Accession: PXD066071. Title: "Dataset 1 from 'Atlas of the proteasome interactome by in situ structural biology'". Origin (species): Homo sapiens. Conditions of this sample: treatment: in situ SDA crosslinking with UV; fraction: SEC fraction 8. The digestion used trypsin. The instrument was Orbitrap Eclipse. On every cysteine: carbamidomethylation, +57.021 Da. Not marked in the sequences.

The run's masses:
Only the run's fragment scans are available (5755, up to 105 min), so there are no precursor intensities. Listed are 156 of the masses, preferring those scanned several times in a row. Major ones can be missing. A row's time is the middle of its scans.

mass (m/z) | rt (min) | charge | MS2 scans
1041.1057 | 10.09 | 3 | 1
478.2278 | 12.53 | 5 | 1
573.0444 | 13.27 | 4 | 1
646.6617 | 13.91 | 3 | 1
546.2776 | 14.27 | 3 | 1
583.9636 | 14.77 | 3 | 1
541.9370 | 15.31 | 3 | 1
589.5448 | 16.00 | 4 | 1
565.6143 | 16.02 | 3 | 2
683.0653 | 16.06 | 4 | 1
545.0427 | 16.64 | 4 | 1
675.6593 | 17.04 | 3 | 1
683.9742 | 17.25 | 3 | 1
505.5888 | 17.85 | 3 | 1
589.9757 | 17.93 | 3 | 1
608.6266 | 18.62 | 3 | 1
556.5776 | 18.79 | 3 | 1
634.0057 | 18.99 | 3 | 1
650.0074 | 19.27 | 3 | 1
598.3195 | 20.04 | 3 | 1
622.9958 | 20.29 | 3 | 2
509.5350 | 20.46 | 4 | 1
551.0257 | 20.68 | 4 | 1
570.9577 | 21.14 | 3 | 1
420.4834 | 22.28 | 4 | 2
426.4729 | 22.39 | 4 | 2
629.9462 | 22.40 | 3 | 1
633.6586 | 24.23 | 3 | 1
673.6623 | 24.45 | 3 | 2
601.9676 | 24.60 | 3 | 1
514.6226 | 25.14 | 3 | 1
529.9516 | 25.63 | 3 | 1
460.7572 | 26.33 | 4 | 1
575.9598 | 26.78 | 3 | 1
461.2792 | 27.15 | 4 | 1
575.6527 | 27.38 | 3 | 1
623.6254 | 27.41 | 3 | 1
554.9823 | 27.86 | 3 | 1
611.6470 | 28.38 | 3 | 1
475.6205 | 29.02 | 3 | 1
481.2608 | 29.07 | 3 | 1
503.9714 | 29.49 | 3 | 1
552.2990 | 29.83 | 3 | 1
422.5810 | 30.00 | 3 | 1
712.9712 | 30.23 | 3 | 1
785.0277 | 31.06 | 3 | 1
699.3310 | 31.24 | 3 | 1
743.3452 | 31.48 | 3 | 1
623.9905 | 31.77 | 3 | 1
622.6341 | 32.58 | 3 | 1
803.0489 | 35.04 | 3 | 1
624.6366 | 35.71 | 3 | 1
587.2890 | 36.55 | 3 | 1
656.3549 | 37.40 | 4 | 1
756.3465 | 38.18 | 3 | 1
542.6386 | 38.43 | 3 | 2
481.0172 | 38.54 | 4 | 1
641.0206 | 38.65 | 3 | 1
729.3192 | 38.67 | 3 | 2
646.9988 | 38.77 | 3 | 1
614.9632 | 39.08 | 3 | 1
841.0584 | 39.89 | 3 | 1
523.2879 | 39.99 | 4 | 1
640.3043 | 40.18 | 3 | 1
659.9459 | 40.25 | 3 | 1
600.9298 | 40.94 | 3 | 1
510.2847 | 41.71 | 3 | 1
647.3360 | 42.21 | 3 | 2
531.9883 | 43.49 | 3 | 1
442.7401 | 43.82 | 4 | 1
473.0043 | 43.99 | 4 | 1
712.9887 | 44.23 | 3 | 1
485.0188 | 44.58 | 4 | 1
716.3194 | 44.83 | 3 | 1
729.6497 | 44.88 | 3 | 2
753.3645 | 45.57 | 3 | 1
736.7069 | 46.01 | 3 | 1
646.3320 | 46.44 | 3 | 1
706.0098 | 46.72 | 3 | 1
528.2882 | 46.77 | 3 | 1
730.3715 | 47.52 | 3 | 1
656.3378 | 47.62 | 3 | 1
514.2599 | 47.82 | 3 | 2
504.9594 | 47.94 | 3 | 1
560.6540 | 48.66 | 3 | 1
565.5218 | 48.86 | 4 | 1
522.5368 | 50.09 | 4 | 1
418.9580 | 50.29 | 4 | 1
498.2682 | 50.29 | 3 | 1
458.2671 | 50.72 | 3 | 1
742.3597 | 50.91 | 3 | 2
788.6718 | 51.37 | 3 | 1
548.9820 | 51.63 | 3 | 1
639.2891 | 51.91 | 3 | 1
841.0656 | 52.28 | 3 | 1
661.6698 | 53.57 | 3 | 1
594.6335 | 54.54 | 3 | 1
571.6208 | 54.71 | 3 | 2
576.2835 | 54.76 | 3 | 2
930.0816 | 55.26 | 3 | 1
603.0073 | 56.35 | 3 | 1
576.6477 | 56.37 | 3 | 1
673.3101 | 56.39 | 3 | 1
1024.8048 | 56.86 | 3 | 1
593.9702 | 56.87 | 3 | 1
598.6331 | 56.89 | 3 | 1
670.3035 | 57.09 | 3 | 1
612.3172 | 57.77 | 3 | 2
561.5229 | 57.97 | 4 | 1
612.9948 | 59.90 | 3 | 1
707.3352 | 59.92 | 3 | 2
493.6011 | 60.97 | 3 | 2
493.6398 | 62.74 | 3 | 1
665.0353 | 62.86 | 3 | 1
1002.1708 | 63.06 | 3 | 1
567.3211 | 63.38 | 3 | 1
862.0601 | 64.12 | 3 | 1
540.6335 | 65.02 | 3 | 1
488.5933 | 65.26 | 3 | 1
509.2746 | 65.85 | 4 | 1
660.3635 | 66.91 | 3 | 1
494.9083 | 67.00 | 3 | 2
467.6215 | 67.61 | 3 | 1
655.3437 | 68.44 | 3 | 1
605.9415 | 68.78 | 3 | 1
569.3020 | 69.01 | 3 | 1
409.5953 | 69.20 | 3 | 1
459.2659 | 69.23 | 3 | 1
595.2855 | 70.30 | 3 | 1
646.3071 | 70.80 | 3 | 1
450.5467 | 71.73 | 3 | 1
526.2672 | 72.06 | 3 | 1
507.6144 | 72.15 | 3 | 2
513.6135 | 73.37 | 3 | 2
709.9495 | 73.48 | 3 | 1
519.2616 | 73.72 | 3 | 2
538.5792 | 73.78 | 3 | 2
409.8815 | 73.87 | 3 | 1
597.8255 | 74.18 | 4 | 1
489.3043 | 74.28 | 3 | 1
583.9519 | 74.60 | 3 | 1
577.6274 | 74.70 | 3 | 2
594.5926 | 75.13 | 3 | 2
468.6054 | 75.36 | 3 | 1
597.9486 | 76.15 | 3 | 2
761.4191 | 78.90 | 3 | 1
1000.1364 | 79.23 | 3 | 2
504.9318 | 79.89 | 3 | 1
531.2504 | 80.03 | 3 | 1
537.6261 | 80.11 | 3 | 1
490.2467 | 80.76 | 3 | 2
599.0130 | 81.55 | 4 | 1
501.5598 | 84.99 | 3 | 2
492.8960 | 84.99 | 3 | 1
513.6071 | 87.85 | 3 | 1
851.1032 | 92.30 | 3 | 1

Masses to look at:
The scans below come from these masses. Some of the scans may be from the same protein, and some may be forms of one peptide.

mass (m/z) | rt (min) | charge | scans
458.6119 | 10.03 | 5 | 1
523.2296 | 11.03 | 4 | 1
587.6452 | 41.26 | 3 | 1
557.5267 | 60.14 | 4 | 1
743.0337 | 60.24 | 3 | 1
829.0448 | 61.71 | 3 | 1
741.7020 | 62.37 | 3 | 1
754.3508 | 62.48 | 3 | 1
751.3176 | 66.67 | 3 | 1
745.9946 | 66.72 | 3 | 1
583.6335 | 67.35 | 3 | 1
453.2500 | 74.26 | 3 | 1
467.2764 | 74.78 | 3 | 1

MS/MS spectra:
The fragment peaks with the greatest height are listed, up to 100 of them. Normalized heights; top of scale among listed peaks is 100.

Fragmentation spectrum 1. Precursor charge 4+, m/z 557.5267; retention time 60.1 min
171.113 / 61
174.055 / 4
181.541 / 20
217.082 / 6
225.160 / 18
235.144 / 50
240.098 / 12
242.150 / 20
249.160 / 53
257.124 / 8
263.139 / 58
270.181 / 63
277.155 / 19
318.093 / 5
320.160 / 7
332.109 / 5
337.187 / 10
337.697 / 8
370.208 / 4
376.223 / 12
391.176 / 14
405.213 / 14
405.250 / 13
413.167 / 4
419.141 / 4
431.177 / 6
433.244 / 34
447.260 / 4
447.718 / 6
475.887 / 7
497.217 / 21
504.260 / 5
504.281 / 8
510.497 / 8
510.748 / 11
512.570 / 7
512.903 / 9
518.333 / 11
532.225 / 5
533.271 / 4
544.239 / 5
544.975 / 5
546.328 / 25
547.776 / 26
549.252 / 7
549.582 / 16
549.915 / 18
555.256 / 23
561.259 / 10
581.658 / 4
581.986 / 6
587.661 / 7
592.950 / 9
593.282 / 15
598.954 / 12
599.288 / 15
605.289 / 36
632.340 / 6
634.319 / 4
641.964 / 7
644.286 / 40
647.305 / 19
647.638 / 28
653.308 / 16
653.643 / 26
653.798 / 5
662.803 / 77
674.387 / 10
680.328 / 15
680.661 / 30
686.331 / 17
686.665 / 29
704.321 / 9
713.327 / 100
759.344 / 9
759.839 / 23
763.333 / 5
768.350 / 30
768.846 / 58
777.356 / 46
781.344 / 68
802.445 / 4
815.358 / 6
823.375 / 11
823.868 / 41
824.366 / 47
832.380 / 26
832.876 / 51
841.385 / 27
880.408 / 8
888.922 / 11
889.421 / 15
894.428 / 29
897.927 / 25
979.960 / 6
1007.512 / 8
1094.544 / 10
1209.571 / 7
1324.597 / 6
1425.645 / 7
Leading candidate: GLVYIQQTDDSLIHFCW[Trp->Kynurenin]K (prob. 0.90)
Protein: Proteasomal ubiquitin receptor ADRM1 (ADRM1, Q16186)
Ions assigned:
y2 337.187
y3 497.217
y4 644.286
y5 781.344
y5^2 391.176
y6 894.428
y6^2 447.718
y7 1007.512
y7^2 504.260
y8 1094.544
y8^2 547.776
y9 1209.571
y9^2 605.289
y10 1324.597
y10^2 662.803
y11 1425.645
y11^2 713.327
y11^3 475.887
y12^2 777.356
y13^2 841.385
y13^3 561.259
y14^2 897.927
y14^3 598.954
y15^3 653.308
y16^3 686.331
b2 171.113
b3 270.181
b4 433.244
b5 546.328
b6 674.387
b7 802.445
y2-NH3 320.160
y10-H2O^2 653.798
y11-H2O^2 704.321
y12-H2O^2 768.350
y12-NH3^2 768.846
y13-H2O^2 832.380
y13-NH3^2 832.876
y14-H2O^2 888.922
y14-NH3^2 889.421
a4 405.250
a5 518.333
internal-TD 217.082
internal-VY-CO 235.144
internal-IQ 242.150
internal-YI-CO 249.160
internal-QQ 257.124
internal-VY 263.139
internal-YI 277.155
internal-DDS 318.093
internal-TDD 332.109
internal-IQQ 370.208
internal-LVY 376.223
internal-YIQ 405.213
internal-TDDS 419.141
internal-DDSL 431.177
internal-VYIQ 504.281
internal-YIQQ 533.271
y14^3+i 599.288
y15^3+i 653.643
y16^3+i 686.665

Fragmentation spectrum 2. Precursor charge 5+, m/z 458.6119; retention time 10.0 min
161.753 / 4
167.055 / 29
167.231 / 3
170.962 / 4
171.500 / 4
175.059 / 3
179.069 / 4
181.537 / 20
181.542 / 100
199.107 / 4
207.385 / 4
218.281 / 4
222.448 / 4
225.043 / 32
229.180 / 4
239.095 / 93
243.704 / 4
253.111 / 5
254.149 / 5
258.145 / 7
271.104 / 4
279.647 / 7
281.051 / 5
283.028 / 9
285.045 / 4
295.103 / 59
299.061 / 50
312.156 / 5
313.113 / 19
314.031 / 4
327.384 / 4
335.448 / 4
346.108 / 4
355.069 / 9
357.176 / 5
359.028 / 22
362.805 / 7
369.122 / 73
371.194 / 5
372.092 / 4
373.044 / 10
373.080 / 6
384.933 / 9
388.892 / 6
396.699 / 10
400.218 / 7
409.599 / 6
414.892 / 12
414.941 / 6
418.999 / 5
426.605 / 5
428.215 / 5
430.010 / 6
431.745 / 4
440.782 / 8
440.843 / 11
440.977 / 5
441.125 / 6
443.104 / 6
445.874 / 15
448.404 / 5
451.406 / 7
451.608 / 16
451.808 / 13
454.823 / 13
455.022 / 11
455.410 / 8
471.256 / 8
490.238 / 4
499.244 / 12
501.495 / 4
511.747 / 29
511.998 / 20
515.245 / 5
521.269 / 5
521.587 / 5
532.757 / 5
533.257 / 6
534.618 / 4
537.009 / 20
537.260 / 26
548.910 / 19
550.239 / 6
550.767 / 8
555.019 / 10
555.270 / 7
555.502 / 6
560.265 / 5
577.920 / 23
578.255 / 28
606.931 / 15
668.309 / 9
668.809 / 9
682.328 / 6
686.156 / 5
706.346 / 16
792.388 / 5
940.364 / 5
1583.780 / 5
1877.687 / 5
Leading candidate: AKAEASSGDHPTDTEMKEEQK (prob. 0.90)
Protein: Peptidyl-prolyl cis-trans isomerase FKBP4 (FKBP4, Q02790)
Ions assigned:
y4 533.257
y6 792.388
y6^2 396.699
y8^2 511.747
y11^2 668.309
y11^3 445.874
y14^3 548.910
y15^3 577.920
y16^3 606.931
b4 400.218
b5 471.256
b6^2 279.647
y2-NH3 258.145
y4-H2O 515.245
b3-NH3 254.149
y15^3+i 578.255
y11^2+i 668.809

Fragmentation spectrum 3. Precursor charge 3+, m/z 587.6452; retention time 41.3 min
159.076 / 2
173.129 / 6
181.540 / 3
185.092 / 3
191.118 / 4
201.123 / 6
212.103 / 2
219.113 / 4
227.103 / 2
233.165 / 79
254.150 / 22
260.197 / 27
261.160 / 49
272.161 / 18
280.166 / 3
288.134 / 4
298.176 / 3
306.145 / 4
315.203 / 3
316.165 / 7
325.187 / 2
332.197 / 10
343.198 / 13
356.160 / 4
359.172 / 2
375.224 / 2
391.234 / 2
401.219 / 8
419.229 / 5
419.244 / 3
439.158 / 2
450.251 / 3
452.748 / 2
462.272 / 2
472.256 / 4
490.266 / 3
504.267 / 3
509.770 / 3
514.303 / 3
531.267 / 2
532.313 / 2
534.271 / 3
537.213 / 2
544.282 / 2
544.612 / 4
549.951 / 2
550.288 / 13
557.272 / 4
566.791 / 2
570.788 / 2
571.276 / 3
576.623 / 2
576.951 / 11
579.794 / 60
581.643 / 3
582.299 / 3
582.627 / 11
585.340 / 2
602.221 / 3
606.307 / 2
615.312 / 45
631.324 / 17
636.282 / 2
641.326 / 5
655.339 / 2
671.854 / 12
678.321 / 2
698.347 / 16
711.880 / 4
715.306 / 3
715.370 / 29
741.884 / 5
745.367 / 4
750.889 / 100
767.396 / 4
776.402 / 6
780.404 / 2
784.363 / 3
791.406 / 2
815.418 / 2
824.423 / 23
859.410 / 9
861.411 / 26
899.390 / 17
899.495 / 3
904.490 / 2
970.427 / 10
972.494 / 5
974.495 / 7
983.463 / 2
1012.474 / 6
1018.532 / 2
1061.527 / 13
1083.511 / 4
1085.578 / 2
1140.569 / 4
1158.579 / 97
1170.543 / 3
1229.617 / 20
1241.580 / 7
Leading candidate: IFASIAPSIYGHEDIK (prob. 0.99)
Protein: DNA replication licensing factor MCM2 (MCM2, P49736)
Ions assigned:
y2 260.197
y3 375.224
y4 504.267
y5 641.326
y6 698.347
y7 861.411
y8 974.495
y9 1061.527
y9^2 531.267
y10 1158.579
y10^2 579.794
y11 1229.617
y11^2 615.312
y12^2 671.854
y13^2 715.370
y14^2 750.889
y15^2 824.423
y15^3 549.951
b2 261.160
b3 332.197
b4 419.229
b5 532.313
y10-H2O 1140.569
y10-H2O^2 570.788
y10-NH3^2 571.276
y11-H2O^2 606.307
y14-H2O^2 741.884
y15-H2O^2 815.418
b4-H2O 401.219
b5-H2O 514.303
b6-H2O 585.340
a2 233.165
a4 391.234
precursor-H2O^3 581.643
internal-AS 159.076
internal-SI-CO 173.129
internal-PS 185.092
internal-FA-CO 191.118
internal-SI 201.123
internal-FA 219.113
internal-ASI-H2O 254.150
internal-ASI 272.161
internal-PSI-H2O 280.166
internal-FAS-H2O 288.134
internal-PSI 298.176
internal-FAS 306.145
internal-ASIA 343.198
internal-GHED 439.158
Probably co-isolated: NPEISHLLNNPDIMR, 3+, precursor 588.30. Ions: b2 212.103, y3 419.244, y4 534.271, y5 631.324, b6 678.321, y6 745.367, b7 791.406, y7 859.410, b8 904.490, y8 972.494, b9 1018.532, y9 1085.578

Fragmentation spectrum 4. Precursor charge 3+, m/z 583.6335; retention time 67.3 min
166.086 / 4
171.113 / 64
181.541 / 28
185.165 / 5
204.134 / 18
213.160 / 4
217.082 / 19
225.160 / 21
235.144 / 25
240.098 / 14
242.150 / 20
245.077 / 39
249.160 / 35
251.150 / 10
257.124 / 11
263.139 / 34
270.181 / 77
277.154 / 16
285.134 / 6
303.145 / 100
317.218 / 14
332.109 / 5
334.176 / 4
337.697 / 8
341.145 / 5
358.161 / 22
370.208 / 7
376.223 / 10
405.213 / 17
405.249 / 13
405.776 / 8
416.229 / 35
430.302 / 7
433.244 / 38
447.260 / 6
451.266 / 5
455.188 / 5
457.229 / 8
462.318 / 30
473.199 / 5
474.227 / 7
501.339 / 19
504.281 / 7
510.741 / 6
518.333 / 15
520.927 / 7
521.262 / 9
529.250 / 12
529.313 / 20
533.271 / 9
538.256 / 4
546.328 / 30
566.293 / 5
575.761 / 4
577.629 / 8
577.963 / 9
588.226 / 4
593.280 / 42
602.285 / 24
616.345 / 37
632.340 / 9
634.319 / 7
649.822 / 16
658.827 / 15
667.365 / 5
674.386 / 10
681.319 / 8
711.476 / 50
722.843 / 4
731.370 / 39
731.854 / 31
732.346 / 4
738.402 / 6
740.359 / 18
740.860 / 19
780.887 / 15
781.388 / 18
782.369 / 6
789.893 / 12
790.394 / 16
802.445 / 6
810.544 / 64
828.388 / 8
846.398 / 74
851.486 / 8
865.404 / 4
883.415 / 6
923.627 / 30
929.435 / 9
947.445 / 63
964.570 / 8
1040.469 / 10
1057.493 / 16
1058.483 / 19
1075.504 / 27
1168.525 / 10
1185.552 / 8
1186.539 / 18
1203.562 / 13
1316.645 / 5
Compared with scan 1, this peptide measures about 478.20 Da lighter. Shared peaks include scan 1's b2, b3, b4, b5, b6 and b7. Shifted by that mass: that scan's y4 to 166.086 (y1 here), y5 to 303.145 (y2 here), y6 to 416.229 (y3 here), y7 to 529.313 (y4 here), y8 to 616.345 (y5 here).
Leading candidate: GLVYIQQTDDSLIHF (prob. 0.99)
Protein: Proteasomal ubiquitin receptor ADRM1 (ADRM1, Q16186)
Ions assigned:
y1 166.086
y2 303.145
y3 416.229
y4 529.313
y5 616.345
y6 731.370
y7 846.398
y8 947.445
y8^2 474.227
y9 1075.504
y9^2 538.256
y10 1203.562
y10^2 602.285
y11 1316.645
y11^2 658.827
y12^2 740.359
y13^2 789.893
b2 171.113
b3 270.181
b4 433.244
b5 546.328
b6 674.386
b7 802.445
y2-H2O 285.134
y7-H2O 828.388
y8-H2O 929.435
y9-H2O 1057.493
y9-NH3 1058.483
y9-H2O^2 529.250
y10-H2O 1185.552
y10-NH3 1186.539
y10-H2O^2 593.280
y11-H2O^2 649.822
y13-H2O^2 780.887
a4 405.249
a5 518.333
precursor-H2O^3 577.629
internal-LV-CO 185.165
internal-LV 213.160
internal-TD 217.082
internal-VY-CO 235.144
internal-IQ 242.150
internal-YI-CO 249.160
internal-IH 251.150
internal-QQ 257.124
internal-VY 263.139
internal-YI 277.154
internal-TDD 332.109
internal-IQQ 370.208
internal-LVY 376.223
internal-YIQ 405.213
internal-SLIH 451.266
internal-QQTD 473.199
internal-VYIQ 504.281
internal-YIQQ 533.271
precursor-H2O^3+i 577.963
y12^2+i 740.860
y13-H2O^2+i 781.388
y13^2+i 790.394

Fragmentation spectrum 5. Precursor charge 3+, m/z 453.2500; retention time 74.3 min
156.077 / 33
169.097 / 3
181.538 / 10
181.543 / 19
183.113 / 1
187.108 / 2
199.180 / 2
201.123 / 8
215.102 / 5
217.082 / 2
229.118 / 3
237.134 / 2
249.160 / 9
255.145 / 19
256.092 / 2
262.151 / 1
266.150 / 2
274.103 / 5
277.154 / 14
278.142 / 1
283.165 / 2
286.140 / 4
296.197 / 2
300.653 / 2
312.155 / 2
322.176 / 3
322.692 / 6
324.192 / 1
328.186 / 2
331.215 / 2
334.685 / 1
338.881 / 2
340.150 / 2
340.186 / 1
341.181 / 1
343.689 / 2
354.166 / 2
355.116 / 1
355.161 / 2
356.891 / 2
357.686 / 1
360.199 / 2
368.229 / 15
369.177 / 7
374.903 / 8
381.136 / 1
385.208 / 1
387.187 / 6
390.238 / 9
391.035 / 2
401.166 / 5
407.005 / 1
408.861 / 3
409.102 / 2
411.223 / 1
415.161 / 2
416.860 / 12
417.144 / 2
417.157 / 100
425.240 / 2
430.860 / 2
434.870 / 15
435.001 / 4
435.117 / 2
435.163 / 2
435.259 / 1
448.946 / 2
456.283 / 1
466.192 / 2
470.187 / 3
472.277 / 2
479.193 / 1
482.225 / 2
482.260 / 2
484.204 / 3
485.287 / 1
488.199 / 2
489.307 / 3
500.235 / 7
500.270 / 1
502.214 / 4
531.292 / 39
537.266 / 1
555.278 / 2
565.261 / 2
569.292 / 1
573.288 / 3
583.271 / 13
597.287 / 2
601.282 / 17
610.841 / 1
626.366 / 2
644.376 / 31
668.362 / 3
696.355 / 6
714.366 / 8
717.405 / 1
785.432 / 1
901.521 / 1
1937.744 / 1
Leading candidate: VDIGDTIIYLVH (prob. 0.99)
Protein: Leucine--tRNA ligase, cytoplasmic (LARS1, Q9P2J5)
Ions assigned:
y1 156.077
y2 255.145
y3 368.229
y4 531.292
y4^2 266.150
y5 644.376
y5^2 322.692
b2 215.102
b3 328.186
b4 385.208
b5 500.235
b6 601.282
b7 714.366
y2-H2O 237.134
b5-H2O 482.225
b6-H2O 583.271
b7-H2O 696.355
a2 187.108
a6 573.288
internal-GDT-H2O 256.092
internal-GDT 274.103
internal-DIG 286.140
internal-IGDT 387.187
internal-IIY 390.238
internal-DIGD 401.166
internal-IYLV 489.307

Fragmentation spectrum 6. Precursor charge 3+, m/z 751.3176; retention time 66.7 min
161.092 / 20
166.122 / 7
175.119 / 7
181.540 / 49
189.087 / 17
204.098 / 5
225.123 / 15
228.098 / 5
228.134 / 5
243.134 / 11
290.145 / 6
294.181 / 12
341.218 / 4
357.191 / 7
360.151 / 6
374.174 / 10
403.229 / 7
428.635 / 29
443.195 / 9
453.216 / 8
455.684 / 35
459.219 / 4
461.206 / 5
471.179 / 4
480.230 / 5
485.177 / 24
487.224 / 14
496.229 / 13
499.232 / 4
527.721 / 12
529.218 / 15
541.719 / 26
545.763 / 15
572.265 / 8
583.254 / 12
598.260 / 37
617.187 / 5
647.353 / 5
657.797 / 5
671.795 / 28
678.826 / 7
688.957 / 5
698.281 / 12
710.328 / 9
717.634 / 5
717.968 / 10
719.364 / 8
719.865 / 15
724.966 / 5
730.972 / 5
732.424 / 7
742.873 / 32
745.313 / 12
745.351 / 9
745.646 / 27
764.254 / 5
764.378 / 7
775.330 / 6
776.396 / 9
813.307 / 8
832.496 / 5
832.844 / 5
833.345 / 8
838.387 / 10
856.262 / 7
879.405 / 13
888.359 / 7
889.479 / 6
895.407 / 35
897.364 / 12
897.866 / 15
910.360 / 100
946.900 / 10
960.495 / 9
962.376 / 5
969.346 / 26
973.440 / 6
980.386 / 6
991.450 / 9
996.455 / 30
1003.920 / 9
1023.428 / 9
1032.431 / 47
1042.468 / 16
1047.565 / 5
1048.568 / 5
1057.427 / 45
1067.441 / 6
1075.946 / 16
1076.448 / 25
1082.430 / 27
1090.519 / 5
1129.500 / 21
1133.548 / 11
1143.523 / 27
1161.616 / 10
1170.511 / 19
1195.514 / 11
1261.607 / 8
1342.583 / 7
Leading candidate: TSGNVEDDLIIFPDDCEFK plus a calcium ion in place of two protons (+37.947 Da), site not determined (prob. 0.90)
Protein: Proteasomal ubiquitin receptor ADRM1 (ADRM1, Q16186)
Ions assigned:
y2 294.181
y4 583.254
y5 698.281
y6 813.307
y7 910.360
y7^2 455.684
y8 1057.427
y8^2 529.218
y9 1170.511
y12^2 775.330
y13^2 832.844
y14^2 897.364
y15^2 946.900
y16^2 1003.920
y17^2 1032.431
y18^2 1075.946
y18^3 717.634
b2 189.087
b4 360.151
b5 459.219
b8 856.262
b9 969.346
b10 1082.430
b11 1195.514
b12 1342.583
y14-H2O^2 888.359
y17-H2O^2 1023.428
y18-NH3^2 1067.441
b3-H2O 228.098
a2 161.092
precursor-H2O^3 745.313
precursor-NH3^3 745.646
internal-PDDCE 617.187
internal-PDDCEF 764.254
y18^3+i 717.968
y13^2+i 833.345
y14^2+i 897.866
y18^2+i 1076.448

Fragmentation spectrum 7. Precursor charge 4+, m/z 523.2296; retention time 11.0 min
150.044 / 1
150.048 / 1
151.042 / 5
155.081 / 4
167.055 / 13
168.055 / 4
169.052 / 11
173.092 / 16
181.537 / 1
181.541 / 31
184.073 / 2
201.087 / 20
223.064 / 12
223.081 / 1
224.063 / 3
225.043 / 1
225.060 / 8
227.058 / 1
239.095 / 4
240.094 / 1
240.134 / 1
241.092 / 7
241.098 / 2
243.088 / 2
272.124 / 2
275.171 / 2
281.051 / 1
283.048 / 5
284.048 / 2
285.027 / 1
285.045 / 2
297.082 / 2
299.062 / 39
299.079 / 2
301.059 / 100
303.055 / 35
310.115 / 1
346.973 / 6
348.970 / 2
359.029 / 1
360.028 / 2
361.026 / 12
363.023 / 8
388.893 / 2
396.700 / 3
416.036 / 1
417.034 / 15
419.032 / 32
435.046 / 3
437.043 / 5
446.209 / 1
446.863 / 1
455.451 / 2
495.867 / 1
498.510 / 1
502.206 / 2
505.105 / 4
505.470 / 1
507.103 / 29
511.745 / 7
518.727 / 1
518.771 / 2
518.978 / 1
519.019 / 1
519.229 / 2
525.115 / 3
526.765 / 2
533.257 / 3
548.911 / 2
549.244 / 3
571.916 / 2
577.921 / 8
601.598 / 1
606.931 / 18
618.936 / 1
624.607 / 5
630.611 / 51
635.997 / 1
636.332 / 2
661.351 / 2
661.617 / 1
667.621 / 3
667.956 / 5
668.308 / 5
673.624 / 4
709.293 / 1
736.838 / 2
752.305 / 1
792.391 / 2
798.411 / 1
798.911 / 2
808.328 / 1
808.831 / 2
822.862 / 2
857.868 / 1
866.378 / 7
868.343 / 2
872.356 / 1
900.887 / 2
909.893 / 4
Against scan 2, this peptide measures about 199.13 Da lighter. Shared peaks include that scan's y4, y6, y6^2, y8^2, y11^2, y14^3, y15^3 and y16^3. Moved by the same mass: that scan's b4 to 201.087 (b2 here), b5 to 272.124 (b3 here).
Leading candidate: AEASSGDHPTDTEMKEEQK (prob. 0.99)
Protein: Peptidyl-prolyl cis-trans isomerase FKBP4 (FKBP4, Q02790)
Ions assigned:
y2 275.171
y4 533.257
y5 661.351
y6 792.391
y6^2 396.700
y8^2 511.745
y11^2 668.308
y12^2 736.838
y14^2 822.862
y14^3 548.911
y15^2 866.378
y15^3 577.921
y16^2 909.893
y16^3 606.931
y16^4 455.451
y17^3 630.611
y18^3 673.624
y18^4 505.470
b2 201.087
b3 272.124
y15-NH3^2 857.868
y16-H2O^2 900.887
a2 173.092
precursor-H2O^4 518.727
precursor-NH3^4 518.978
internal-GDH 310.115
precursor-NH3^4+i 519.229
y14^3+i 549.244

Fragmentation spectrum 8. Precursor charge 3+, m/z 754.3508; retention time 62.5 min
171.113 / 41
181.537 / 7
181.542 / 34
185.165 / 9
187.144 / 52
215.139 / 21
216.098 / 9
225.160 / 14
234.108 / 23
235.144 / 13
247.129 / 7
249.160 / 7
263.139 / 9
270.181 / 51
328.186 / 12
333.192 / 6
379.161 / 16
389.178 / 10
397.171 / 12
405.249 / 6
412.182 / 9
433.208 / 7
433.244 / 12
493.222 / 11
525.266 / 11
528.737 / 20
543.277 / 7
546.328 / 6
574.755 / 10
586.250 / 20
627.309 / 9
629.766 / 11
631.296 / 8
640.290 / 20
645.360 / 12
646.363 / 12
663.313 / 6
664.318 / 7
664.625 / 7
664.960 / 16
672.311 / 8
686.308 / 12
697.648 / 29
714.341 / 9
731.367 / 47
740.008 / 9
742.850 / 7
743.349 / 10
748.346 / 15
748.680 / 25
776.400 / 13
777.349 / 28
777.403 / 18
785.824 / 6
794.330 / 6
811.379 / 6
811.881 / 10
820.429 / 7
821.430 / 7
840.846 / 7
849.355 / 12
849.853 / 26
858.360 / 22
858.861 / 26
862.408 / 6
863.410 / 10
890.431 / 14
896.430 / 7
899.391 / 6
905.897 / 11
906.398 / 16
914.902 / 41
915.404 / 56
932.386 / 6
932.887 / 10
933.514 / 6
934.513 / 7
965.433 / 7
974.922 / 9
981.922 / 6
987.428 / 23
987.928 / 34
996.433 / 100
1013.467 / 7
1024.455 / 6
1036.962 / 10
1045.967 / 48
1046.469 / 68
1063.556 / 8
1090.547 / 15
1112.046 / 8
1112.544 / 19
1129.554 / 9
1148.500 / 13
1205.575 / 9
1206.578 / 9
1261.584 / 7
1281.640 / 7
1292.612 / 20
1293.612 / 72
Against scan 1, the neutral mass is about 33.95 Da heavier. Shared peaks include that scan's b2, b3, b4 and b5. Shifted by that mass, divided by the ion's charge: that scan's y12^2 to 794.330, y13^2 to 858.360, y14^2 to 914.902, y15^3 to 664.625, y16^3 to 697.648.
Leading candidate: GLVYIQQTDDSLIHFCWK and a calcium ion in place of two protons (+37.947 Da), position not fixed by the fragments (prob. 0.90)
Protein: Proteasomal ubiquitin receptor ADRM1 (ADRM1, Q16186)
Ions assigned:
y2 333.192
y3 493.222
y4 640.290
y5 777.349
y5^2 389.178
y6 890.431
y8 1090.547
y9 1205.575
y12^2 794.330
y13^2 858.360
y14^2 914.902
y15^2 996.433
y15^3 664.625
y16^2 1045.967
y16^3 697.648
b2 171.113
b3 270.181
b4 433.244
b5 546.328
b14^2 811.379
y12-NH3^2 785.824
y13-H2O^2 849.355
y13-NH3^2 849.853
y14-H2O^2 905.897
y15-H2O^2 987.428
y15-NH3^2 987.928
y16-H2O^2 1036.962
a4 405.249
precursor-H2O^3 748.346
precursor-NH3^3 748.680
b14^2+i 811.881
y13^2+i 858.861
y14-H2O^2+i 906.398
y14^2+i 915.404
y16^2+i 1046.469
y9+i 1206.578

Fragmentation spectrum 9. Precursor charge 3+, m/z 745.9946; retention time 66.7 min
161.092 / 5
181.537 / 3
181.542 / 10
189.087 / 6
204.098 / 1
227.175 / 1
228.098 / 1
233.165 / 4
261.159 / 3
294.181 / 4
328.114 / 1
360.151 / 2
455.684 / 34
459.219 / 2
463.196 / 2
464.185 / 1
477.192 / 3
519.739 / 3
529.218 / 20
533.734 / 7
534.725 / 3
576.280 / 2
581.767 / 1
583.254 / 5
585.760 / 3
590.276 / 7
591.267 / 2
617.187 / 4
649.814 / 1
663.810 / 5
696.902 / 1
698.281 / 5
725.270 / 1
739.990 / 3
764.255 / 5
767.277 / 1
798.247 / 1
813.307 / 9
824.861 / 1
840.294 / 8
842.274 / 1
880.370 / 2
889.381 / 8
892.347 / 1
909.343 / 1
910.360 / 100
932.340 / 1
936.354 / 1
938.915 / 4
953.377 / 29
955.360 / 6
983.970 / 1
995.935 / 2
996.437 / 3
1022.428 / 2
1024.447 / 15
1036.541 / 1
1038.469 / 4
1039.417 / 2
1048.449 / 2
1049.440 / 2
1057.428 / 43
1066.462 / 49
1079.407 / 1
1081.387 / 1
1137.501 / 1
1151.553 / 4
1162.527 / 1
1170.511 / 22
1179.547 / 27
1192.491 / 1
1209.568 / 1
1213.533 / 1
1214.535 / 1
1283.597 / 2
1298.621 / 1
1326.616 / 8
Against scan 6, the neutral mass is about 15.97 Da lighter. Recurring here: scan 6's y4, y5, y6, y7, y7^2, y8, y8^2 and y9. Shifted by that mass: that scan's b8 to 840.294, b9 to 953.377, b10 to 1066.462, b11 to 1179.547, b12 to 1326.616.
Leading candidate: TSGNVEDDLIIFPDDCEFK with a sodium ion in place of a proton (+21.982 Da); the site is not settled (prob. 0.90)
Protein: Proteasomal ubiquitin receptor ADRM1 (ADRM1, Q16186)
Ions assigned:
y2 294.181
y4 583.254
y5 698.281
y6 813.307
y7 910.360
y7^2 455.684
y8 1057.428
y8^2 529.218
y9 1170.511
y9^2 585.760
y10 1283.597
y13^2 824.861
y14^2 889.381
y15^2 938.915
y16^2 995.935
y17^2 1024.447
b2 189.087
b4 360.151
b5 459.219
b8 840.294
b9 953.377
b10 1066.462
b11 1179.547
b12 1326.616
y7-H2O 892.347
y8-H2O 1039.417
y14-H2O^2 880.370
b3-H2O 228.098
b9-NH3 936.354
b10-H2O 1048.449
b10-NH3 1049.440
b11-NH3 1162.527
a2 161.092
a10 1038.469
a11 1151.553
a12 1298.621
precursor-H2O^3 739.990
internal-LI 227.175
internal-IF-CO 233.165
internal-IF 261.159
internal-PDD 328.114
internal-PDDCE 617.187
internal-PDDCEF 764.255
y16^2+i 996.437

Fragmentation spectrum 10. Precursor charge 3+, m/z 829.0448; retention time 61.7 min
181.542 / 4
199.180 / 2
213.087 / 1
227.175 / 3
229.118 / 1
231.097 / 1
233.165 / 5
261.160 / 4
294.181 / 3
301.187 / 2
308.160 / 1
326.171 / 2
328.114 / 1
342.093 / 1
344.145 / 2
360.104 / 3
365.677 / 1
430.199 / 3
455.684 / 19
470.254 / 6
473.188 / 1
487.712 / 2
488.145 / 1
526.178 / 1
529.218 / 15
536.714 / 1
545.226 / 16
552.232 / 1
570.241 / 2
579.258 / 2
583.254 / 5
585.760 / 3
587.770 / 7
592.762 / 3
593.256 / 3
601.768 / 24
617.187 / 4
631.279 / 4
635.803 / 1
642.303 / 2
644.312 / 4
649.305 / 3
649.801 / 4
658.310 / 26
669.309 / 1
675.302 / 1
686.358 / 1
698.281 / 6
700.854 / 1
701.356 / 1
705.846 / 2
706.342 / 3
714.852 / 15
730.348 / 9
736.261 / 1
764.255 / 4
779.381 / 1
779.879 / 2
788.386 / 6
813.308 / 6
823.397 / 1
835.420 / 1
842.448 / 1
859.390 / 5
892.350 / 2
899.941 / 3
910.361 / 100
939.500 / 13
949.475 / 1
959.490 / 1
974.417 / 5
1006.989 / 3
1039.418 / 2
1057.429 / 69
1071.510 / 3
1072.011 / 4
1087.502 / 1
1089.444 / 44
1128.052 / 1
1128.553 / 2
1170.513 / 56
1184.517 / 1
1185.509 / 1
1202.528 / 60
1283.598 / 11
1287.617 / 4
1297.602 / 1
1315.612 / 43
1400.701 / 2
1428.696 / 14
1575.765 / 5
Compared with scan 6, the neutral mass is about 233.18 Da heavier. Recurring here: scan 6's y4, y5, y6, y7, y7^2, y8, y8^2 and y9. Moved by the same mass: that scan's b8 to 1089.444 (b10 here), b9 to 1202.528 (b11 here), b10 to 1315.612 (b12 here), b11 to 1428.696 (b13 here), b12 to 1575.765 (b14 here).
Leading candidate: DRTSGNVEDDLIIFPDDCEFK (prob. 0.99)
Protein: Proteasomal ubiquitin receptor ADRM1 (ADRM1, Q16186)
Ions assigned:
y2 294.181
y4 583.254
y5 698.281
y6 813.308
y7 910.361
y7^2 455.684
y8 1057.429
y8^2 529.218
y9 1170.513
y9^2 585.760
y10 1283.598
y10^2 642.303
b6 631.279
b7 730.348
b7^2 365.677
b8 859.390
b8^2 430.199
b9 974.417
b9^2 487.712
b10 1089.444
b10^2 545.226
b11 1202.528
b11^2 601.768
b12 1315.612
b12^2 658.310
b13 1428.696
b13^2 714.852
b14 1575.765
b14^2 788.386
y7-H2O 892.350
y8-H2O 1039.418
b10-NH3^2 536.714
b11-H2O 1184.517
b11-NH3 1185.509
b11-H2O^2 592.762
b11-NH3^2 593.256
b12-H2O 1297.602
b12-H2O^2 649.305
b12-NH3^2 649.801
b13-H2O^2 705.846
b13-NH3^2 706.342
b14-H2O^2 779.381
b14-NH3^2 779.879
a12 1287.617
a13 1400.701
internal-LI-CO 199.180
internal-PD 213.087
internal-LI 227.175
internal-VE 229.118
internal-IF-CO 233.165
internal-IF 261.160
internal-PDD 328.114
internal-EDD-H2O 342.093
internal-VED 344.145
internal-EDD 360.104
internal-EDDL 473.188
internal-PDDC 488.145
internal-PDDCE 617.187
internal-PDDCEF 764.255

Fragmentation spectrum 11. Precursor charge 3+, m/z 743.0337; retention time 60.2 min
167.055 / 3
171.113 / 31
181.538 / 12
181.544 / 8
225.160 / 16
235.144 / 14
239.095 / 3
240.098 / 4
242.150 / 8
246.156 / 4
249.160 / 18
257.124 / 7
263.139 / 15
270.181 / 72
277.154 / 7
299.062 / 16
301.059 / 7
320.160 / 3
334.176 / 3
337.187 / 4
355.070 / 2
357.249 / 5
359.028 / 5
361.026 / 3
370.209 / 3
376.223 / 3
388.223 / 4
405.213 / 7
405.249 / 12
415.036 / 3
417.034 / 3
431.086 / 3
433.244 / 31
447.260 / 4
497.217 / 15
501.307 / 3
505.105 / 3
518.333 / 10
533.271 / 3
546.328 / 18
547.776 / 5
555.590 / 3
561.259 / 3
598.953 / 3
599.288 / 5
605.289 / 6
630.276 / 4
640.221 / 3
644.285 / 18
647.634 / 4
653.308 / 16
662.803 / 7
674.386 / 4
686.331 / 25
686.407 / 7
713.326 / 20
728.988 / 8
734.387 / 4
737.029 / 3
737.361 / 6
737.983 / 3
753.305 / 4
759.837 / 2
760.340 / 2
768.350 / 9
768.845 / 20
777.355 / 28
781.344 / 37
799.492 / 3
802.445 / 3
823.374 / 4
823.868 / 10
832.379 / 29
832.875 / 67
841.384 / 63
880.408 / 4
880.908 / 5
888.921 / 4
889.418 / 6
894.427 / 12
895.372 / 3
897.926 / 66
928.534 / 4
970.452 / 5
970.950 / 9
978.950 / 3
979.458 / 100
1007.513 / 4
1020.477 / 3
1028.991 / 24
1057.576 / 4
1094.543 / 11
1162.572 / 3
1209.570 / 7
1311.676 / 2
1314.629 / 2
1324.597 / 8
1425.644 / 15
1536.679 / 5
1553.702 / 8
Same neutral mass as scan 1, at another charge and at about the same time. The peaks in common include scan 1's y10^2, y11, y11^2, y12^2, y13^2, y14^2, y15^3 and y16^3.
Leading candidate: GLVYIQQTDDSLIHFCW[Trp->Kynurenin]K (prob. 0.90)
Protein: Proteasomal ubiquitin receptor ADRM1 (ADRM1, Q16186)
Ions assigned:
y2 337.187
y3 497.217
y4 644.285
y5 781.344
y6 894.427
y7 1007.513
y8 1094.543
y8^2 547.776
y9 1209.570
y9^2 605.289
y10 1324.597
y10^2 662.803
y11 1425.644
y11^2 713.326
y12 1553.702
y12^2 777.355
y13^2 841.384
y14^2 897.926
y15^2 979.458
y15^3 653.308
y16^2 1028.991
y16^3 686.331
b2 171.113
b3 270.181
b4 433.244
b5 546.328
b6 674.386
b7 802.445
y2-NH3 320.160
y12-NH3 1536.679
y12-H2O^2 768.350
y12-NH3^2 768.845
y13-H2O^2 832.379
y13-NH3^2 832.875
y14-H2O^2 888.921
y14-NH3^2 889.418
y15-H2O^2 970.452
y15-NH3^2 970.950
y16-NH3^2 1020.477
a4 405.249
a5 518.333
precursor-H2O^3 737.029
precursor-NH3^3 737.361
internal-VY-CO 235.144
internal-IQ 242.150
internal-YI-CO 249.160
internal-QQ 257.124
internal-VY 263.139
internal-YI 277.154
internal-IQQ 370.209
internal-LVY 376.223
internal-YIQ 405.213
internal-YIQQ 533.271

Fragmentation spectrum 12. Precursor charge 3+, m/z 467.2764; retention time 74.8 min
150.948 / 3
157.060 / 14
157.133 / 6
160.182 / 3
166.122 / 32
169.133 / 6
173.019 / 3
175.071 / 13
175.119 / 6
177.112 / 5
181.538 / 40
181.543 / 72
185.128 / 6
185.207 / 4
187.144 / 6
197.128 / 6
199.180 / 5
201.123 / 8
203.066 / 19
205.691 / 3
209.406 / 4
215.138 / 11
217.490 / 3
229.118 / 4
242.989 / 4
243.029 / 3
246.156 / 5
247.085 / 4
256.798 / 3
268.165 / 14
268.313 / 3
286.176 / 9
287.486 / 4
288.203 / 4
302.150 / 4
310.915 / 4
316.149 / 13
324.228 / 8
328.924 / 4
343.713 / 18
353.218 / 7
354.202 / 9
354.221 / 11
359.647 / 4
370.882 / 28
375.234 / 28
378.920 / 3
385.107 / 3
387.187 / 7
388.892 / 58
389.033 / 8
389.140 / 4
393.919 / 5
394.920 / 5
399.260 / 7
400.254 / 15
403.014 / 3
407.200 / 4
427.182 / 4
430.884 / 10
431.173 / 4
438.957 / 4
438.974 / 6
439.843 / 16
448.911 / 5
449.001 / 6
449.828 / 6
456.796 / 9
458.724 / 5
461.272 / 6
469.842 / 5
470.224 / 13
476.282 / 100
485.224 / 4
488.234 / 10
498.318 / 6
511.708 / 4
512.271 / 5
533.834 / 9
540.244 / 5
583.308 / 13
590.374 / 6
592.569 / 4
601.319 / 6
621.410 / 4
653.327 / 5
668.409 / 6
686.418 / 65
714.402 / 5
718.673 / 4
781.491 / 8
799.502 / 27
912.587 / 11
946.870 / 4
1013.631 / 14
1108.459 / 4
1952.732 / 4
Leading candidate: not identified

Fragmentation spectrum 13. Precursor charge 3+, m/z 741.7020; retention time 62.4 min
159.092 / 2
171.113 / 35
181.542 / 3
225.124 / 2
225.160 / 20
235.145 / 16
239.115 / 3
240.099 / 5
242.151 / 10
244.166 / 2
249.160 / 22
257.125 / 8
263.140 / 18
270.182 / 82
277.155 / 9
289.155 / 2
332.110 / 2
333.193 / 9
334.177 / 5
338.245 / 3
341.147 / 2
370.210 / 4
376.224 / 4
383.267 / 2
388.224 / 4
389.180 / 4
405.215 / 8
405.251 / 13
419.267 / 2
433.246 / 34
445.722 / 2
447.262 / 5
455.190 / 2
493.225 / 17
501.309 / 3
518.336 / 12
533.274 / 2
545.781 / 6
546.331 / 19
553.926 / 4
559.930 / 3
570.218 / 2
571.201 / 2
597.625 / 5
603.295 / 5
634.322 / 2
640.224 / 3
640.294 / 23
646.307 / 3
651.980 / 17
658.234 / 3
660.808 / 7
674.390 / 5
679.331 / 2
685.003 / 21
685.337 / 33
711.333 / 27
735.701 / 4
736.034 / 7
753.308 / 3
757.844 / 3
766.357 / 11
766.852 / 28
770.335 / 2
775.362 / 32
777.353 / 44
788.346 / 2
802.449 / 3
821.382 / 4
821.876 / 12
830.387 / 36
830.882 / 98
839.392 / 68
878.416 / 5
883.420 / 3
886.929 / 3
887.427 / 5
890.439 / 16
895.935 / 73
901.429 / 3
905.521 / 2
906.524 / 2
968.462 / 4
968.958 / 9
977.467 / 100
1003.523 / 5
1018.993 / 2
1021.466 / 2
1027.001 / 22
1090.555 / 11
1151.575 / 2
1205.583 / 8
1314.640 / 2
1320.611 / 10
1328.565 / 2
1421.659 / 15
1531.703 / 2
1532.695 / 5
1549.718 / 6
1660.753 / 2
Relative to scan 1, the neutral mass is about 3.99 Da lighter. The peaks in common include that scan's b2, b3, b4, b5, b6 and b7. Moved by the same mass, divided by the ion's charge: that scan's y2 to 333.193, y3 to 493.225, y4 to 640.294, y5 to 777.353, y5^2 to 389.180.
Leading candidate: GLVYIQQTDDSLIHFCWK (prob. 0.99)
Protein: Proteasomal ubiquitin receptor ADRM1 (ADRM1, Q16186)
Ions assigned:
y2 333.193
y3 493.225
y4 640.294
y5 777.353
y5^2 389.180
y6 890.439
y6^2 445.722
y7 1003.523
y8 1090.555
y8^2 545.781
y9 1205.583
y9^2 603.295
y10 1320.611
y10^2 660.808
y11 1421.659
y11^2 711.333
y12 1549.718
y12^2 775.362
y13^2 839.392
y14^2 895.935
y15^2 977.467
y15^3 651.980
y16^2 1027.001
y16^3 685.003
b2 171.113
b3 270.182
b4 433.246
b5 546.331
b6 674.390
b7 802.449
y12-H2O 1531.703
y12-NH3 1532.695
y12-H2O^2 766.357
y12-NH3^2 766.852
y13-NH3 1660.753
y13-H2O^2 830.387
y13-NH3^2 830.882
y14-H2O^2 886.929
y14-NH3^2 887.427
y15-H2O^2 968.462
y15-NH3^2 968.958
a4 405.251
a5 518.336
precursor-H2O^3 735.701
precursor-NH3^3 736.034
internal-VY-CO 235.145
internal-IQ 242.151
internal-YI-CO 249.160
internal-QQ 257.125
internal-VY 263.140
internal-YI 277.155
internal-TDD 332.110
internal-IQQ 370.210
internal-LVY 376.224
internal-YIQ 405.215
internal-YIQQ 533.274
immonium W 159.092
y16^3+i 685.337

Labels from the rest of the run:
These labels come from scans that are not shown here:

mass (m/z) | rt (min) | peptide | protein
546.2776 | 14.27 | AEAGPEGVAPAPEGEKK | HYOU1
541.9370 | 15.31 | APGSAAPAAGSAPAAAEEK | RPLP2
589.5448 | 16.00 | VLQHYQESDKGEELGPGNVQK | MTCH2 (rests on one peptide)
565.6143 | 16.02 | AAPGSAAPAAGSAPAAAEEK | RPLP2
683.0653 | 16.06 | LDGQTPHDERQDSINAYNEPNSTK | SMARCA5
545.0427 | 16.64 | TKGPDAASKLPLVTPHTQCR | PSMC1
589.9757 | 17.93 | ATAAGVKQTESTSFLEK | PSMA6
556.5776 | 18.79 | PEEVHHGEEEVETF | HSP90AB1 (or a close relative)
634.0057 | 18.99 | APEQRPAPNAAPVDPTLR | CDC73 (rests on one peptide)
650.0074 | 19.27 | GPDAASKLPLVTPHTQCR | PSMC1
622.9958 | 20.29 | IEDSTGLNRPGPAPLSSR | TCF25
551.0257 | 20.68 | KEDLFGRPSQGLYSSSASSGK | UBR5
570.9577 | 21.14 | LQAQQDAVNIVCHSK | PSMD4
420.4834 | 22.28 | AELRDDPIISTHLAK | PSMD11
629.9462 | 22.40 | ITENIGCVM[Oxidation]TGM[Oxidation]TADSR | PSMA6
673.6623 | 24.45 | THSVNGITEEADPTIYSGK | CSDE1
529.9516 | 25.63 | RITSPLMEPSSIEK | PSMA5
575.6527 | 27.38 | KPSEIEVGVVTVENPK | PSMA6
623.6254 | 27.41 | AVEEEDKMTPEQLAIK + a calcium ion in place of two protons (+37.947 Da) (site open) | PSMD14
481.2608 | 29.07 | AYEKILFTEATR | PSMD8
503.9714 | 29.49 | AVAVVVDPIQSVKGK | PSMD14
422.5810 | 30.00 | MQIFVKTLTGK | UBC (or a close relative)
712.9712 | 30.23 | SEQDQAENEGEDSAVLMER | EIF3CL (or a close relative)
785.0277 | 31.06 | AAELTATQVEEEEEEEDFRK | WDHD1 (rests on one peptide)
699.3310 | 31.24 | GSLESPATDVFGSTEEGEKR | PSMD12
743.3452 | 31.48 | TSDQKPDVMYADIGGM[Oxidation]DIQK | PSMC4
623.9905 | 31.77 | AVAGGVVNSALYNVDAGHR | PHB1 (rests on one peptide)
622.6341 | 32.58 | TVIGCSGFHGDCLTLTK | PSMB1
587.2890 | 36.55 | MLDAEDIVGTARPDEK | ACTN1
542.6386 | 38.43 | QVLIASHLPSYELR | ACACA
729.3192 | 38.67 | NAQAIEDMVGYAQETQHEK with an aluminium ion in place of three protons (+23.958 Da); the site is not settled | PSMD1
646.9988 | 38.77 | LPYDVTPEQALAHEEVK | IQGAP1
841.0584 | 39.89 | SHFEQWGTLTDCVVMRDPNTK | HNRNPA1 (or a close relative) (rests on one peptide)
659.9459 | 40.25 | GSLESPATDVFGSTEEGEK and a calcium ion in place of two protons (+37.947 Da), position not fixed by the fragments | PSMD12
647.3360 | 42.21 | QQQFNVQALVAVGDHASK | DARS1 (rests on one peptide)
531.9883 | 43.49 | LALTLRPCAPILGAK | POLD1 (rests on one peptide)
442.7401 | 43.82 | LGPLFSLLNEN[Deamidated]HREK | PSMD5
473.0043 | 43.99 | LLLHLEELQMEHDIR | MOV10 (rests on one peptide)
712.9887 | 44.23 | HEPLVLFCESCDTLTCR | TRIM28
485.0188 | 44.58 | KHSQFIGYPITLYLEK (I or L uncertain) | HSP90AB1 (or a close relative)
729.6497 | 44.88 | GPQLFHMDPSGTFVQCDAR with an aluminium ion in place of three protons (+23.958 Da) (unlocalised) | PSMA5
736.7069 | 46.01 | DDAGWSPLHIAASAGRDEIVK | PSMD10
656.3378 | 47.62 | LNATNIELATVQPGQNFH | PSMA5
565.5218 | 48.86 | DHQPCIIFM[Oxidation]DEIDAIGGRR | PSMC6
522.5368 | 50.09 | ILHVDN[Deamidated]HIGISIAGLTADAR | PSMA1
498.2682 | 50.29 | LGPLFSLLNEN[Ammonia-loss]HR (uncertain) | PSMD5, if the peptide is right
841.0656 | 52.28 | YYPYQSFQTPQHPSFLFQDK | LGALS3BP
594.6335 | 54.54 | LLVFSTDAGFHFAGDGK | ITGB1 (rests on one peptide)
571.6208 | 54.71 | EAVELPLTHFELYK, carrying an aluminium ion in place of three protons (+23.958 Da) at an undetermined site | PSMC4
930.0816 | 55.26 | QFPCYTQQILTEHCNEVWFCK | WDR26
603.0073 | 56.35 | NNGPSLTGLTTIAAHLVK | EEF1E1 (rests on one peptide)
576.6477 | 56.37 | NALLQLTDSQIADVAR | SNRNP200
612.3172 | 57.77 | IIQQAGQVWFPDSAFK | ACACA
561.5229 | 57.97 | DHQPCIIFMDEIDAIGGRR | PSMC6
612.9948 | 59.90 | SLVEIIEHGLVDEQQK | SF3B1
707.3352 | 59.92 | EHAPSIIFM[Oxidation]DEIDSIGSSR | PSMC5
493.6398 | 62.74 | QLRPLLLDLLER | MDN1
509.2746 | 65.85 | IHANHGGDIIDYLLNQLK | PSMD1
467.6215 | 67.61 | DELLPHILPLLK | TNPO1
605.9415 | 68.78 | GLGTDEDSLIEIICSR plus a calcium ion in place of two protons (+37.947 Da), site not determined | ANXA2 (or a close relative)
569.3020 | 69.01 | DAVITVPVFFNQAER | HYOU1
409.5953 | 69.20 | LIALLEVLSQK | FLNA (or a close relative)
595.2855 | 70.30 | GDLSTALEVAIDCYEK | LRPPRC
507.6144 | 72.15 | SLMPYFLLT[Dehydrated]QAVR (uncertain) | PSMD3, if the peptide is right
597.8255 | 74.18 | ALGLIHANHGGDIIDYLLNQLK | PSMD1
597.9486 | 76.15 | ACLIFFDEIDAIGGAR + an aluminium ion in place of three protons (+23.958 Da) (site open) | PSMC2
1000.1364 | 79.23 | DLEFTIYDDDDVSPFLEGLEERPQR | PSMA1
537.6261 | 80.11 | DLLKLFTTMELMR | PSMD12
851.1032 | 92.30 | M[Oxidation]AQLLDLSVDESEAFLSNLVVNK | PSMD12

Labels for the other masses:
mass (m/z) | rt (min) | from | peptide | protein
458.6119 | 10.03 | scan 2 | AKAEASSGDHPTDTEMKEEQK | FKBP4
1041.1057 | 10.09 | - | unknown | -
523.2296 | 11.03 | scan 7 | AEASSGDHPTDTEMKEEQK | FKBP4
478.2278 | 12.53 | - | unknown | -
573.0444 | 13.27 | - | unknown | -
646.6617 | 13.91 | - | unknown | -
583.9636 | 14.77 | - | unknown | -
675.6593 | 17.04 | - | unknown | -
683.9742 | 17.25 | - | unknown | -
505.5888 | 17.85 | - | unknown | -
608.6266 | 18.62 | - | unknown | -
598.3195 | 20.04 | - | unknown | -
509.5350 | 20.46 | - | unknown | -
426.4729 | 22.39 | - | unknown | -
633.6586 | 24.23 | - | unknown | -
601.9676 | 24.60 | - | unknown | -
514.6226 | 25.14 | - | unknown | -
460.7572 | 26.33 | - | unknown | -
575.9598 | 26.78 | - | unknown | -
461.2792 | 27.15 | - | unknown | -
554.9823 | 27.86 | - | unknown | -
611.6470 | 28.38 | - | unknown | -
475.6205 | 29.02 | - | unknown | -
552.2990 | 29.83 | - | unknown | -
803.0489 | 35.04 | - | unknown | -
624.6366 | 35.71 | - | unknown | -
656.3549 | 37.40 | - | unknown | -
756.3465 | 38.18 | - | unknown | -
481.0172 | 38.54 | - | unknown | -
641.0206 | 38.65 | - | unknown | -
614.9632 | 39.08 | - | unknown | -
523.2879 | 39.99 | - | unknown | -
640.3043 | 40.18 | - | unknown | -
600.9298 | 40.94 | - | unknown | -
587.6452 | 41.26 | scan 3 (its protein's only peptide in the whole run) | IFASIAPSIYGHEDIK | MCM2 (rests on one peptide)
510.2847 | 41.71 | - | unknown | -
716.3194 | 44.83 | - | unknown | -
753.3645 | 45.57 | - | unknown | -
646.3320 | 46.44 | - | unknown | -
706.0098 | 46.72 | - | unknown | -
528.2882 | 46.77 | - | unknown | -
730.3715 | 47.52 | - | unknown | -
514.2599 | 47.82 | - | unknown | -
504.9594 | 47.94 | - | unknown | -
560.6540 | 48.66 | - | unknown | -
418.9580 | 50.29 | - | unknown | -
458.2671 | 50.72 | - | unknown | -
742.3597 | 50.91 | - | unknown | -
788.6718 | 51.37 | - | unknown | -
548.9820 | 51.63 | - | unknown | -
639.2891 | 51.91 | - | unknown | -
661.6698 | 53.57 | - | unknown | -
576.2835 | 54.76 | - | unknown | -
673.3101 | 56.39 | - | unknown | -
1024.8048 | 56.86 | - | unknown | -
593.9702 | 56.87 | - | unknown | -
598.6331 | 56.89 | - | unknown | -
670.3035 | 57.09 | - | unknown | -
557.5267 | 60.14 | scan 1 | GLVYIQQTDDSLIHFCW[Trp->Kynurenin]K | ADRM1
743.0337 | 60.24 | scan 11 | GLVYIQQTDDSLIHFCW[Trp->Kynurenin]K | ADRM1
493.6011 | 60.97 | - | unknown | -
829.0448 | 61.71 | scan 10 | DRTSGNVEDDLIIFPDDCEFK | ADRM1
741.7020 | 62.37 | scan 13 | GLVYIQQTDDSLIHFCWK | ADRM1
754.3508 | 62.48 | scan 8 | GLVYIQQTDDSLIHFCWK + a calcium ion in place of two protons (+37.947 Da) (site open) | ADRM1
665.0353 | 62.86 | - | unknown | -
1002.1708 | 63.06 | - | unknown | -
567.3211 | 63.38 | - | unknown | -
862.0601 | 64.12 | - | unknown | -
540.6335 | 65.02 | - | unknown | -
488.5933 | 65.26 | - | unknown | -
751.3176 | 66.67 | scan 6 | TSGNVEDDLIIFPDDCEFK + a calcium ion in place of two protons (+37.947 Da) (site open) | ADRM1
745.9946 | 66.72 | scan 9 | TSGNVEDDLIIFPDDCEFK + a sodium ion in place of a proton (+21.982 Da) (site open) | ADRM1
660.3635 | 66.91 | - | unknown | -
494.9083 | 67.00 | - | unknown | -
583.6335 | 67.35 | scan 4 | GLVYIQQTDDSLIHF | ADRM1
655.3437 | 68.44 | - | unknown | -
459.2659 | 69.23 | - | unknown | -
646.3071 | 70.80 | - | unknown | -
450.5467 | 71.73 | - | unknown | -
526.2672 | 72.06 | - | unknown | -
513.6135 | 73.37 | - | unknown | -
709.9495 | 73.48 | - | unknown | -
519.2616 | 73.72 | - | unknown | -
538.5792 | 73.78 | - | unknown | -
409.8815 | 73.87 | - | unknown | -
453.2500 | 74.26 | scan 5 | VDIGDTIIYLVH | LARS1
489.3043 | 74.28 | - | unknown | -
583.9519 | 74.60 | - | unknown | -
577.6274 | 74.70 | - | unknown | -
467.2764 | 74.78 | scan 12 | unknown | -
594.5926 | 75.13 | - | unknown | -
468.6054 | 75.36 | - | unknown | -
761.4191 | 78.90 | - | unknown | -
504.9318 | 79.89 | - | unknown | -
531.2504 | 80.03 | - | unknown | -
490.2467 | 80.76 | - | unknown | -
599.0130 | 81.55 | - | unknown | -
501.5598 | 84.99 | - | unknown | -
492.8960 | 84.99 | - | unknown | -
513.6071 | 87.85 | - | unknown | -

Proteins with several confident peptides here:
- Scans 1, 4, 6, 8, 9, 10, 11 and 13: 4 peptides of Proteasomal ubiquitin receptor ADRM1 (ADRM1, Q16186). These scans cover residues 45-83 of its 407 residues.
- Scans 2 and 7: 2 peptides of Peptidyl-prolyl cis-trans isomerase FKBP4 (FKBP4, Q02790). These scans cover residues 425-445 of its 459 residues.